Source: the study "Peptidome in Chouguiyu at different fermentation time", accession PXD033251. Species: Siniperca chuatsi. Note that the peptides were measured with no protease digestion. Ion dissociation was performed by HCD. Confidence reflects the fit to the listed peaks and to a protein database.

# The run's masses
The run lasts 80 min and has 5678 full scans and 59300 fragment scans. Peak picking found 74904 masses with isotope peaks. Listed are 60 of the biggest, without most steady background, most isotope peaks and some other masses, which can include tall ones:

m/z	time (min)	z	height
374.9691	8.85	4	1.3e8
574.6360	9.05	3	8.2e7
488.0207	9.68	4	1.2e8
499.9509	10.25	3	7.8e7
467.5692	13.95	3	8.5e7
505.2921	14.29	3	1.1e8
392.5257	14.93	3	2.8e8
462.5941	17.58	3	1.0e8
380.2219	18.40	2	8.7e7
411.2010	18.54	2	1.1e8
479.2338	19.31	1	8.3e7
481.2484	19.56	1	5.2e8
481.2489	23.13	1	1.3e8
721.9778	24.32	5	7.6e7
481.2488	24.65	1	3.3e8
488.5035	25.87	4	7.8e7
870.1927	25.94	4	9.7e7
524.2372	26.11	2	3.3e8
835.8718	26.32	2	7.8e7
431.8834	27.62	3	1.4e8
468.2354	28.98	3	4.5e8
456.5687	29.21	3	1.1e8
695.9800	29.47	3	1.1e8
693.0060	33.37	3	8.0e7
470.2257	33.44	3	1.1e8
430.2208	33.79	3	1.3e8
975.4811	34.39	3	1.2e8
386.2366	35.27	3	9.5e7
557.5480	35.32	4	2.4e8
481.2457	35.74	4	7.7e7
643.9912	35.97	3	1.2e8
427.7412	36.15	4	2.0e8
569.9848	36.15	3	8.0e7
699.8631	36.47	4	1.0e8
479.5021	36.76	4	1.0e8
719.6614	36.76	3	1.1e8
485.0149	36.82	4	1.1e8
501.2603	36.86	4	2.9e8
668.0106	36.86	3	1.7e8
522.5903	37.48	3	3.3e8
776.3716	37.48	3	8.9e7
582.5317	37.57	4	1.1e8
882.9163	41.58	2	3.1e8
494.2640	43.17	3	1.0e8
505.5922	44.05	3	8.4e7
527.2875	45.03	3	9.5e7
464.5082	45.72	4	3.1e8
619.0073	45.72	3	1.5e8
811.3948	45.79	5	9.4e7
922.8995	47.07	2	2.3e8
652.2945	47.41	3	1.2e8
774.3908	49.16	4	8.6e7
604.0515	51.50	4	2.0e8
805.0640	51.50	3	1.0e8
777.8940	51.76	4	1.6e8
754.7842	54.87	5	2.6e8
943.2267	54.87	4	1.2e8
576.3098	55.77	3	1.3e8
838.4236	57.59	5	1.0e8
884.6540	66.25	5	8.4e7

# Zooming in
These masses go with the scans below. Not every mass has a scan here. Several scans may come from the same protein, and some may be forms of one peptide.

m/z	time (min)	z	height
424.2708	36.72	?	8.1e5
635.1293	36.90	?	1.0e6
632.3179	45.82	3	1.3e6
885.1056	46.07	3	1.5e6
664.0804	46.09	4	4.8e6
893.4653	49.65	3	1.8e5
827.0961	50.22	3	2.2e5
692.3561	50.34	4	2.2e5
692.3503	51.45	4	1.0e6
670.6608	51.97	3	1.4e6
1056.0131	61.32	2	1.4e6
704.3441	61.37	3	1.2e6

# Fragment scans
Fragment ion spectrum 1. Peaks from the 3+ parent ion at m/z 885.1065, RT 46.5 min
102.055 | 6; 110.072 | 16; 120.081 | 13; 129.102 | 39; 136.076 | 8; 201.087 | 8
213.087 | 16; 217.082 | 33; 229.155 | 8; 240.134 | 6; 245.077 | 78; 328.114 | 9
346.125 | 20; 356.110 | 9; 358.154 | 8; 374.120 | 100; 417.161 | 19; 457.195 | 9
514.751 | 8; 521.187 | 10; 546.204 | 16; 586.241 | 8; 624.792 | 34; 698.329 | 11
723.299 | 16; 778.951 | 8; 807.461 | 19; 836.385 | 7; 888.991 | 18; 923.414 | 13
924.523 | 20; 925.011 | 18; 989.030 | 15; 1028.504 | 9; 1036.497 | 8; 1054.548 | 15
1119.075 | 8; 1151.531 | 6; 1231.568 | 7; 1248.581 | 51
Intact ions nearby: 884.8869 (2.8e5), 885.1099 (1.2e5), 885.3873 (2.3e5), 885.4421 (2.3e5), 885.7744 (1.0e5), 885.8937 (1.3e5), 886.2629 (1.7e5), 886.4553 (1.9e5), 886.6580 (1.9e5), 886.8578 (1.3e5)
Peak identities:
- a1+, 102.055
- Imm-Y, 136.076
- b2-H2O+, 213.087
- internal PAA, 240.134
- b3-H2O+, 328.114
- b3+, 346.125
- b4+, 417.161
- b5+, 546.204
- y13++, 778.951
- y14++, 807.461
- y15++, 888.991
- y17++, 989.030
- y18++, 1054.548
- y19++, 1119.075
Proposed peptides: {"[+42.0106]-STDAEMEAYGPAAVYLRKPEKER": "strong"}
Source protein: Fast skeletal muscle myosin heavy chain isoform 3 (G0YU50, Siniperca chuatsi)

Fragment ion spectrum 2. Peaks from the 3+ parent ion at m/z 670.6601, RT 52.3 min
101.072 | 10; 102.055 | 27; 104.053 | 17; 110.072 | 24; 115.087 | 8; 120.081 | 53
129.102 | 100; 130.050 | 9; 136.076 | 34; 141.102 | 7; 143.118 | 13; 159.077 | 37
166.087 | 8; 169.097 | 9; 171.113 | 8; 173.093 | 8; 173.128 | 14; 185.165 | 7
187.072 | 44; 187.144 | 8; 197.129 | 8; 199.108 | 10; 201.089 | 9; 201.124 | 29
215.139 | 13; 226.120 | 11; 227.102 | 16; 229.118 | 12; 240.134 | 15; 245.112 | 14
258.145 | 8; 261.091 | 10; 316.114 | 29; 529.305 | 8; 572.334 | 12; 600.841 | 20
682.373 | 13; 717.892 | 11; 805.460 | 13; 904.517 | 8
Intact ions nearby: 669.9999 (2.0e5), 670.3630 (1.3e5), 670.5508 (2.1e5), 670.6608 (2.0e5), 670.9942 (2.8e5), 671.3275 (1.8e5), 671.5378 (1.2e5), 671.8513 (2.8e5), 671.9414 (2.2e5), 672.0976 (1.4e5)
Peak identities:
- Imm-E, 102.055
- Imm-M, 104.053
- y1-H2O+, 130.050
- Imm-Y, 136.076
- a2+, 159.077
- b2+, 187.072
- internal GPA, 226.120
- y2-H2O+, 227.102
- internal PAA, 240.134
- y2+, 245.112
- b3+, 316.114
- y4+, 529.305
- y10++, 572.334
- y11++, 600.841
- y12++, 682.373
- y13++, 717.892
- y6+, 805.460
- y7+, 904.517
Proposed peptides: {"DAEMEAYGPAAVYLRKPE": "very strong"}
Source protein: Fast skeletal muscle myosin heavy chain isoform 3 (G0YU50, Siniperca chuatsi)

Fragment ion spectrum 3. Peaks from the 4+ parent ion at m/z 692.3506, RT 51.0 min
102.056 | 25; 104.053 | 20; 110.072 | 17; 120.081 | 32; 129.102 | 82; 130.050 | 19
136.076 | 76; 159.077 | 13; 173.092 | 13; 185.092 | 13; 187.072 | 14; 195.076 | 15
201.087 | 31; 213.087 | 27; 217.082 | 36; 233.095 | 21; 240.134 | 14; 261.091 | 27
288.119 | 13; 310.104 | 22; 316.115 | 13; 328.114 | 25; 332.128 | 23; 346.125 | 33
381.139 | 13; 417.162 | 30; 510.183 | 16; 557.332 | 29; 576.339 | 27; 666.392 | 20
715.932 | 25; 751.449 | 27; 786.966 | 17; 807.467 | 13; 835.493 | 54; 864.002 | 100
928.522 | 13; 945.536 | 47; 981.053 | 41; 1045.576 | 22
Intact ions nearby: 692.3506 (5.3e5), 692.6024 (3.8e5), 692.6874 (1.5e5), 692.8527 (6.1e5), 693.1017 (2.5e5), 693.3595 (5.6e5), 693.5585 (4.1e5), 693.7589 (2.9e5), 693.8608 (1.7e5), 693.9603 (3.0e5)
Relative to scan 1, the neutral mass is about 113.08 Da heavier. The peaks in common include scan 1's b3+ and b4+. Moved by the same mass, divided by the ion's charge: scan 1's y13++ to 835.493 (y14++ here), y14++ to 864.002 (y15++ here), y15++ to 945.536 (y16++ here), y17++ to 1045.576 (y18++ here).
Peak identities:
- a1+, 102.056
- Imm-M, 104.053
- b1+, 130.050
- Imm-Y, 136.076
- internal DA-CO, 159.077
- internal AE-CO, 173.092
- internal DA, 187.072
- internal AE, 201.087
- b2-H2O+, 213.087
- internal TD, 217.082
- internal EM-CO, 233.095
- internal PAA, 240.134
- internal EM, 261.091
- internal TDA, 288.119
- internal DAE, 316.115
- b3-H2O+, 328.114
- internal AEM, 332.128
- b3+, 346.125
- b4+, 417.162
- y14+++, 557.332
- y15+++, 576.339
- y10++, 666.392
- y11++, 715.932
- y12++, 751.449
- y13++, 786.966
- y14++, 835.493
- y15++, 864.002
- y16++, 945.536
- y17++, 981.053
- y18++, 1045.576
Proposed peptides: {"[+42.0106]-STDAEMEAYGPAAVYLRKPEKERI": "very strong"}
Source protein: Fast skeletal muscle myosin heavy chain isoform 3 (G0YU50, Siniperca chuatsi)

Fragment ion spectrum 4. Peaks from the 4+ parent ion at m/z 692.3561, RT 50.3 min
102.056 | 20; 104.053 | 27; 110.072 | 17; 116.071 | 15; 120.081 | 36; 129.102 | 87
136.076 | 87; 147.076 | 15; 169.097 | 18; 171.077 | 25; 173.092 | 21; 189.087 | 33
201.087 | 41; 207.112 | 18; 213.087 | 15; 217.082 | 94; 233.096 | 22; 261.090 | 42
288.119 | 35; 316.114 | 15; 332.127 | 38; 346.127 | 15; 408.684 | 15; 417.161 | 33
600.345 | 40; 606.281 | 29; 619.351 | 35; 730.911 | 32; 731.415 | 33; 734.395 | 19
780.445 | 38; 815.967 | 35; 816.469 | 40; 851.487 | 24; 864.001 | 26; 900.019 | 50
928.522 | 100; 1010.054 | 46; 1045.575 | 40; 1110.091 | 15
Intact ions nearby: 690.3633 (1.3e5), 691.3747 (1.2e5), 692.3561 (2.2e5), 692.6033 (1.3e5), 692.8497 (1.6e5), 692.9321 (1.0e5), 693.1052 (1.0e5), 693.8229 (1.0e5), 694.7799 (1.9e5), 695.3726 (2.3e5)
Peak identities:
- Imm-E, 102.056
- Imm-M, 104.053
- Imm-Y, 136.076
- internal PA, 169.097
- internal AE-CO, 173.092
- a2+, 189.087
- internal AE, 201.087
- b2+, 217.082
- internal EM-CO, 233.096
- internal EM, 261.090
- b3+, 288.119
- internal DAE, 316.114
- internal AEM, 332.127
- b4+, 417.161
- y15+++, 600.345
- y16+++, 619.351
- y11++, 730.911
- y11++ isotope, 731.415
- y12++, 780.445
- y13++, 815.967
- y13++ isotope, 816.469
- y14++, 851.487
- y15++, 900.019
- y16++, 928.522
- y17++, 1010.054
- y18++, 1045.575
- y19++, 1110.091
Proposed peptides: {"TDAEMEAYGPAAVYLRKPEKERIE": "strong"}
Source protein: Fast skeletal muscle myosin heavy chain isoform 3 (G0YU50, Siniperca chuatsi)

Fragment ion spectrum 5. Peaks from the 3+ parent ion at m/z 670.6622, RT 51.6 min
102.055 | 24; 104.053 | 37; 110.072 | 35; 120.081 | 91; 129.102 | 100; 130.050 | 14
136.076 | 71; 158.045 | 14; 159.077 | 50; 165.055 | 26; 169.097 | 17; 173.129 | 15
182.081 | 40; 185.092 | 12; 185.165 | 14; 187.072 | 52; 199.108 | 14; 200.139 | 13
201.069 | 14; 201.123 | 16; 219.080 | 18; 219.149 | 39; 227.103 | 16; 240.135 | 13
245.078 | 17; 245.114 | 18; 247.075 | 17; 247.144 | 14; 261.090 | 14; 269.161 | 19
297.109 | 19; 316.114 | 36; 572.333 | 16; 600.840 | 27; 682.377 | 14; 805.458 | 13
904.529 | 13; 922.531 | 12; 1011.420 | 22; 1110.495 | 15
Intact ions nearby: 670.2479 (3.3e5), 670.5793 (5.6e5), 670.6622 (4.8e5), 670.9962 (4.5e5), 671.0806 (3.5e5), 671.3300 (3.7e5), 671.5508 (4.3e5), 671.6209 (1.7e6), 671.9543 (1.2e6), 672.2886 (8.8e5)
Same precursor as scan 2. The peaks in common include that scan's b2+, b3+, y2+, y6+, y7+, y10++, y11++ and y12++.
Peak identities:
- Imm-E, 102.055
- Imm-M, 104.053
- y1-H2O+, 130.050
- Imm-Y, 136.076
- a2+, 159.077
- b2+, 187.072
- y2-H2O+, 227.103
- internal PAA, 240.135
- y2+, 245.114
- b3+, 316.114
- y10++, 572.333
- y11++, 600.840
- y12++, 682.377
- y6+, 805.458
- y7+, 904.529
Proposed peptides: {"DAEMEAYGPAAVYLRKPE": "strong"}
Source protein: Fast skeletal muscle myosin heavy chain isoform 3 (G0YU50, Siniperca chuatsi)

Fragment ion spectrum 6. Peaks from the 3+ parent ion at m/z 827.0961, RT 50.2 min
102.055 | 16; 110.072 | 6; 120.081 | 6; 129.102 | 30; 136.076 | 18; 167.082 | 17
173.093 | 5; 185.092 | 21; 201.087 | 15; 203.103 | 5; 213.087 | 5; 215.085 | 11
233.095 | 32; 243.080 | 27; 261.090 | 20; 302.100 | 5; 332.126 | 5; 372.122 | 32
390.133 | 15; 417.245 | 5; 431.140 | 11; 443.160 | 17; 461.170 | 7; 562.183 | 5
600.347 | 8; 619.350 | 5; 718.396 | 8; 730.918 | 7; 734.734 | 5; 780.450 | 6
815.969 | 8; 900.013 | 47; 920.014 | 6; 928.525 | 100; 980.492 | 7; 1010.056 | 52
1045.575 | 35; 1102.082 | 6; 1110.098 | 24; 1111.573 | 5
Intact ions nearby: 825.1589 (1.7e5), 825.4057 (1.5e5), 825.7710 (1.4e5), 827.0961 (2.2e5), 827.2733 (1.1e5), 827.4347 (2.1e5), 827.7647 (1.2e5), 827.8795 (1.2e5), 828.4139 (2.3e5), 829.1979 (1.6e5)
Compared with scan 4, the neutral mass is about 287.13 Da lighter. The peaks in common include scan 4's y11++, y12++, y13++, y15++, y16++, y17++, y18++ and y19++.
Peak identities:
- a1+, 102.055
- Imm-Y, 136.076
- internal EA-CO, 173.093
- internal EA, 201.087
- a2+, 233.095
- b2-H2O+, 243.080
- b2+, 261.090
- internal MEA, 332.126
- b3-H2O+, 372.122
- b3+, 390.133
- y3+, 417.245
- b4-H2O+, 443.160
- b4+, 461.170
- y11++, 730.918
- y12++, 780.450
- y13++, 815.969
- y15++, 900.013
- y16-NH3++, 920.014
- y16++, 928.525
- y17++, 1010.056
- y18++, 1045.575
- y19++, 1110.098
Proposed peptides: {"EMEAYGPAAVYLRKPEKERIE": "strong"}
Source protein: Fast skeletal muscle myosin heavy chain isoform 3 (G0YU50, Siniperca chuatsi)

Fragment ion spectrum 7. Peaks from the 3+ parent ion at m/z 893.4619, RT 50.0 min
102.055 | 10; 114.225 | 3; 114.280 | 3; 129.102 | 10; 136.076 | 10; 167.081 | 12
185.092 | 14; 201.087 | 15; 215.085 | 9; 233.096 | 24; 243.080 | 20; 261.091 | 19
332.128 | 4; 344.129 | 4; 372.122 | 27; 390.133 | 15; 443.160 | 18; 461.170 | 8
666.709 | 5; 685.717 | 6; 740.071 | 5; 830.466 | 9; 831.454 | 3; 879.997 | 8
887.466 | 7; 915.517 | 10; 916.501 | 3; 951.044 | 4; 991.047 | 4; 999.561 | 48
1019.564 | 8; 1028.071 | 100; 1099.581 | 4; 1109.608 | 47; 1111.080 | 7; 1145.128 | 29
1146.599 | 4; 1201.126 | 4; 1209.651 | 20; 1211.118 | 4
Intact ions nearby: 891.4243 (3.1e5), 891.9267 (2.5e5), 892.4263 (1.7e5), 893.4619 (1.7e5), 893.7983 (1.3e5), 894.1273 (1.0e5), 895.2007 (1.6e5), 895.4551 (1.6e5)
Compared with scan 6, the neutral mass is about 199.10 Da heavier. Recurring here: scan 6's b2+, b3+ and b4+. Moved by the same mass, divided by the ion's charge: scan 6's y11++ to 830.466 (y13++ here), y12++ to 879.997 (y14++ here), y13++ to 915.517 (y15++ here), y15++ to 999.561 (y17++ here), y16++ to 1028.071 (y18++ here).
Peak identities:
- a1+, 102.055
- Imm-Y, 136.076
- y2-NH3+, 201.087
- a2+, 233.096
- b2-H2O+, 243.080
- b2+, 261.091
- internal MEA, 332.128
- b3-H2O+, 372.122
- b3+, 390.133
- b4-H2O+, 443.160
- b4+, 461.170
- y13++, 830.466
- y14++, 879.997
- p-H2O+++, 887.466
- y15++, 915.517
- y16++, 951.044
- y17-NH3++, 991.047
- y17++, 999.561
- y18-NH3++, 1019.564
- y18++, 1028.071
- y9+, 1099.581
- y19++, 1109.608
- y20++, 1145.128
- y21-NH3++, 1201.126
- y21++, 1209.651
Proposed peptides: {"EMEAYGPAAVYLRKPEKERIEAQ": "strong"}
Source protein: Fast skeletal muscle myosin heavy chain isoform 3 (G0YU50, Siniperca chuatsi)

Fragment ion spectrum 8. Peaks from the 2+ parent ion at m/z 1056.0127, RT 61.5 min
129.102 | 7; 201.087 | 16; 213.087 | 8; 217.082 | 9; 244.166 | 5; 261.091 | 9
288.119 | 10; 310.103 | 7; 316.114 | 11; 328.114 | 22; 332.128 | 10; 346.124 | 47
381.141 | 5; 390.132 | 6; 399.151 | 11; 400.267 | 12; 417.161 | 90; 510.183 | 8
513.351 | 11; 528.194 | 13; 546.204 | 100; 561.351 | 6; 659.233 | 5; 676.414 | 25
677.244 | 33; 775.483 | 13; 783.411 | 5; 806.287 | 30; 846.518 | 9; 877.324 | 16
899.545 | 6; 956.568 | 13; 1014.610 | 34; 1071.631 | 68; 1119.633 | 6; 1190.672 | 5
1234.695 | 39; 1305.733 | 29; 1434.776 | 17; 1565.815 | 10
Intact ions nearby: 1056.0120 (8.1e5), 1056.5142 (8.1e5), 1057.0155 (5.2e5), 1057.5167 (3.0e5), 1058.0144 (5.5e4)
Compared with scan 1, this peptide measures about 542.29 Da lighter. Shared peaks include that scan's b3+, b4+ and b5+. Moved by the same mass, divided by the ion's charge: that scan's y18++ to 783.411 (y14++ here).
Peak identities:
- internal AE, 201.087
- b2-H2O+, 213.087
- internal TD, 217.082
- y2+, 244.166
- internal EM, 261.091
- internal TDA, 288.119
- internal DAE, 316.114
- b3-H2O+, 328.114
- internal AEM, 332.128
- b3+, 346.124
- internal EME, 390.132
- b4-H2O+, 399.151
- y3+, 400.267
- b4+, 417.161
- y4+, 513.351
- b5-H2O+, 528.194
- b5+, 546.204
- internal YLRK, 561.351
- b6-H2O+, 659.233
- y5+, 676.414
- b6+, 677.244
- y6+, 775.483
- y14++, 783.411
- b7+, 806.287
- y7+, 846.518
- b8+, 877.324
- y9+, 1014.610
- y10+, 1071.631
- y11+, 1234.695
- y12+, 1305.733
- y13+, 1434.776
- y14+, 1565.815
Proposed peptides: {"[+42.0106]-STDAEMEAYGPAAVYLRKP": "very strong"}
Source protein: Fast skeletal muscle myosin heavy chain isoform 3 (G0YU50, Siniperca chuatsi)

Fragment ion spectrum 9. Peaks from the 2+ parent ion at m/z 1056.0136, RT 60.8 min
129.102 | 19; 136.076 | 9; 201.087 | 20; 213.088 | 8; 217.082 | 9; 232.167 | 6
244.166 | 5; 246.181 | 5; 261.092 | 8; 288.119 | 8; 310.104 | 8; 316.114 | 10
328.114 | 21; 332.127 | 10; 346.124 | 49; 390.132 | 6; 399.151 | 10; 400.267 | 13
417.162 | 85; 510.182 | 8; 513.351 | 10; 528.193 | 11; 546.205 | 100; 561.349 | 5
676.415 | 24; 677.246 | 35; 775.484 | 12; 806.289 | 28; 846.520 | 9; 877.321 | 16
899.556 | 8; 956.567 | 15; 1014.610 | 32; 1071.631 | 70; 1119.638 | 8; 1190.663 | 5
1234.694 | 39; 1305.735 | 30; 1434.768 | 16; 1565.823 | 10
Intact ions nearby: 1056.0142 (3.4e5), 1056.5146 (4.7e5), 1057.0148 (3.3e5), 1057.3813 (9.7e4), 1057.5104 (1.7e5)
The same precursor as scan 8. Shared peaks include that scan's y6+, y7+, y9+, y10+, y11+, y12+, y13+ and y14+.
Peak identities:
- Imm-Y, 136.076
- internal AE, 201.087
- b2-H2O+, 213.088
- internal TD, 217.082
- y2+, 244.166
- internal EM, 261.092
- internal TDA, 288.119
- internal DAE, 316.114
- b3-H2O+, 328.114
- internal AEM, 332.127
- b3+, 346.124
- internal EME, 390.132
- b4-H2O+, 399.151
- y3+, 400.267
- b4+, 417.162
- y4+, 513.351
- b5-H2O+, 528.193
- b5+, 546.205
- internal YLRK, 561.349
- y5+, 676.415
- b6+, 677.246
- y6+, 775.484
- b7+, 806.289
- y7+, 846.520
- b8+, 877.321
- y9+, 1014.610
- y10+, 1071.631
- y11+, 1234.694
- y12+, 1305.735
- y13+, 1434.768
- y14+, 1565.823
Proposed peptides: {"[+42.0106]-STDAEMEAYGPAAVYLRKP": "very strong"}
Source protein: Fast skeletal muscle myosin heavy chain isoform 3 (G0YU50, Siniperca chuatsi)

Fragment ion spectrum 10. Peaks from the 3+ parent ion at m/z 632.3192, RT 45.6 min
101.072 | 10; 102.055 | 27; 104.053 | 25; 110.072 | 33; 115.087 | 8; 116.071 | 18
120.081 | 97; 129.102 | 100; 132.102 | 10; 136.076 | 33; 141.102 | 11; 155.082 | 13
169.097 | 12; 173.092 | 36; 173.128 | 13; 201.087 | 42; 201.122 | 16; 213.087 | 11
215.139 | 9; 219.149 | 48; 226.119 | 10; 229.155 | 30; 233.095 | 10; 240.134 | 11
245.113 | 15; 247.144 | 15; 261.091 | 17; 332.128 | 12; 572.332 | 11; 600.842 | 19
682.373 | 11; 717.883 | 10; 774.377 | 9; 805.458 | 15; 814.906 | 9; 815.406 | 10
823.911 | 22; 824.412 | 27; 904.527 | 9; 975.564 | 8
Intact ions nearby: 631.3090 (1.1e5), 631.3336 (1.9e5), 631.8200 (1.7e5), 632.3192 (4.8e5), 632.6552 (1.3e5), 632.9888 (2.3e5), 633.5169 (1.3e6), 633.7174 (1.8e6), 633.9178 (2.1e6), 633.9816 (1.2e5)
Against scan 2, this peptide measures about 115.02 Da lighter. The peaks in common include scan 2's y2+, y6+, y7+, y10++, y11++ and y12++. Moved by the same mass: that scan's b3+ to 201.087 (b2+ here).
Peak identities:
- Imm-E, 102.055
- Imm-M, 104.053
- Imm-Y, 136.076
- a2+, 173.092
- b2+, 201.087
- internal GPA, 226.119
- internal PAA, 240.134
- y2+, 245.113
- b3+, 332.128
- y10++, 572.332
- y11++, 600.842
- y12++, 682.373
- y6+, 805.458
- y7+, 904.527
- y8+, 975.564
Proposed peptides: {"AEMEAYGPAAVYLRKPE": "very strong"}
Source protein: Fast skeletal muscle myosin heavy chain isoform 3 (G0YU50, Siniperca chuatsi)

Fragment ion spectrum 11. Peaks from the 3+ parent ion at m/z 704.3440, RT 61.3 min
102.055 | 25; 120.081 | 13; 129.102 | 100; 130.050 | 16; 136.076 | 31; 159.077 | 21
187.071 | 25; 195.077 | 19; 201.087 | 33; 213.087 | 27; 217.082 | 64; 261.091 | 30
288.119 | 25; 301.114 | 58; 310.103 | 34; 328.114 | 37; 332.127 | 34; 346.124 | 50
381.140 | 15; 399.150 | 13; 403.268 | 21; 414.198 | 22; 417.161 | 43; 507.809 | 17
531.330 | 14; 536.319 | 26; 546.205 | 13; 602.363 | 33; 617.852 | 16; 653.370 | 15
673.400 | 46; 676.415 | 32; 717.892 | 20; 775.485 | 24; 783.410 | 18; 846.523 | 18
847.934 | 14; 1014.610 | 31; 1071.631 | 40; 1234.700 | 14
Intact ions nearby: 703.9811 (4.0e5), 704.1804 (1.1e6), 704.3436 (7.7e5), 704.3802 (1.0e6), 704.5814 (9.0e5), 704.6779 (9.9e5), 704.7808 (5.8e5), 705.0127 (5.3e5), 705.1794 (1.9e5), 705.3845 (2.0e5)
Same neutral mass as scan 8, at another charge and at about the same time. The peaks in common include scan 8's b5+, y5+, y6+, y7+, y9+, y10+, y11+ and y14++.
Peak identities:
- a1+, 102.055
- b1+, 130.050
- Imm-Y, 136.076
- internal DA-CO, 159.077
- internal DA, 187.071
- internal AE, 201.087
- b2-H2O+, 213.087
- internal TD, 217.082
- internal EM, 261.091
- internal TDA, 288.119
- b3-H2O+, 328.114
- internal AEM, 332.127
- b3+, 346.124
- b4-H2O+, 399.150
- b4+, 417.161
- y9++, 507.809
- y10++, 536.319
- b5+, 546.205
- y11++, 617.852
- y12++, 653.370
- y5+, 676.415
- y13++, 717.892
- y6+, 775.485
- y14++, 783.410
- y7+, 846.523
- y15++, 847.934
- y9+, 1014.610
- y10+, 1071.631
- y11+, 1234.700
Proposed peptides: {"[+42.0106]-STDAEMEAYGPAAVYLRKP": "very strong"}
Source protein: Fast skeletal muscle myosin heavy chain isoform 3 (G0YU50, Siniperca chuatsi)

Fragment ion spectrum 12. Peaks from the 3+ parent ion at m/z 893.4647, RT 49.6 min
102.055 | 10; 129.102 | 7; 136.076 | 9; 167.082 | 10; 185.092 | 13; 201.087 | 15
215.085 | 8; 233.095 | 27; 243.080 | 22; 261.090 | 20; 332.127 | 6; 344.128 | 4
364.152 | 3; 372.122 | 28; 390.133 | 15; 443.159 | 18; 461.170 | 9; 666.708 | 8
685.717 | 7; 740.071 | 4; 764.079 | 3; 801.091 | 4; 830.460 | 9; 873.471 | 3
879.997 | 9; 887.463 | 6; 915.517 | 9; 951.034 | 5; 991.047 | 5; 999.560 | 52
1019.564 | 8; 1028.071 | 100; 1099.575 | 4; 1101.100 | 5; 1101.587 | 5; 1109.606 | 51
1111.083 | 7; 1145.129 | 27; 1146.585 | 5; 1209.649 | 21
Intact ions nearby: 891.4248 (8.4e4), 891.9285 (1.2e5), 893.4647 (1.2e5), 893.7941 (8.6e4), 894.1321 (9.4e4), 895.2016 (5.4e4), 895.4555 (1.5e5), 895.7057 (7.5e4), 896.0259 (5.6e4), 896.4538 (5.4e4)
Same precursor as scan 7 and at about the same time. The peaks in common include scan 7's y14++, y15++, y16++, y17++, y18++, y19++, y20++ and y21++.
Peak identities:
- a1+, 102.055
- Imm-Y, 136.076
- y2-NH3+, 201.087
- a2+, 233.095
- b2-H2O+, 243.080
- b2+, 261.090
- internal MEA, 332.127
- internal EAY, 364.152
- b3-H2O+, 372.122
- b3+, 390.133
- b4-H2O+, 443.159
- b4+, 461.170
- y13++, 830.460
- y7+, 873.471
- y14++, 879.997
- p-H2O+++, 887.463
- y15++, 915.517
- y16++, 951.034
- y17-NH3++, 991.047
- y17++, 999.560
- y18-NH3++, 1019.564
- y18++, 1028.071
- y9+, 1099.575
- y19++, 1109.606
- y20++, 1145.129
- y21++, 1209.649
Proposed peptides: {"EMEAYGPAAVYLRKPEKERIEAQ": "very strong"}
Source protein: Fast skeletal muscle myosin heavy chain isoform 3 (G0YU50, Siniperca chuatsi)

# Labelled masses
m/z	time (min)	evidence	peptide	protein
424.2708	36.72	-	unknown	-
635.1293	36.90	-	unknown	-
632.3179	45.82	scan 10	AEMEAYGPAAVYLRKPE	Fast skeletal muscle myosin heavy chain isoform 3 (G0YU50)
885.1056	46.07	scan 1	[+42.0106]-STDAEMEAYGPAAVYLRKPEKER	Fast skeletal muscle myosin heavy chain isoform 3 (G0YU50)
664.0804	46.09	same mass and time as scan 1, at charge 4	[+42.0106]-STDAEMEAYGPAAVYLRKPEKER	Fast skeletal muscle myosin heavy chain isoform 3 (G0YU50)
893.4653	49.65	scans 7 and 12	EMEAYGPAAVYLRKPEKERIEAQ	Fast skeletal muscle myosin heavy chain isoform 3 (G0YU50)
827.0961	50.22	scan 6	EMEAYGPAAVYLRKPEKERIE	Fast skeletal muscle myosin heavy chain isoform 3 (G0YU50)
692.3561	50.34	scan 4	TDAEMEAYGPAAVYLRKPEKERIE	Fast skeletal muscle myosin heavy chain isoform 3 (G0YU50)
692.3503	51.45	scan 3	[+42.0106]-STDAEMEAYGPAAVYLRKPEKERI	Fast skeletal muscle myosin heavy chain isoform 3 (G0YU50)
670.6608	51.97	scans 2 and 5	DAEMEAYGPAAVYLRKPE	Fast skeletal muscle myosin heavy chain isoform 3 (G0YU50)
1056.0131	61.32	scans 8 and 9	[+42.0106]-STDAEMEAYGPAAVYLRKP	Fast skeletal muscle myosin heavy chain isoform 3 (G0YU50)
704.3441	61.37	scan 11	[+42.0106]-STDAEMEAYGPAAVYLRKP	Fast skeletal muscle myosin heavy chain isoform 3 (G0YU50)

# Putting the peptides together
- Scans 1, 2, 3, 4, 5, 6, 7, 8, 9, 10, 11 and 12: 8 peptides of Fast skeletal muscle myosin heavy chain isoform 3 (G0YU50, Siniperca chuatsi). These scans cover residues 2-28 of its 1937 residues.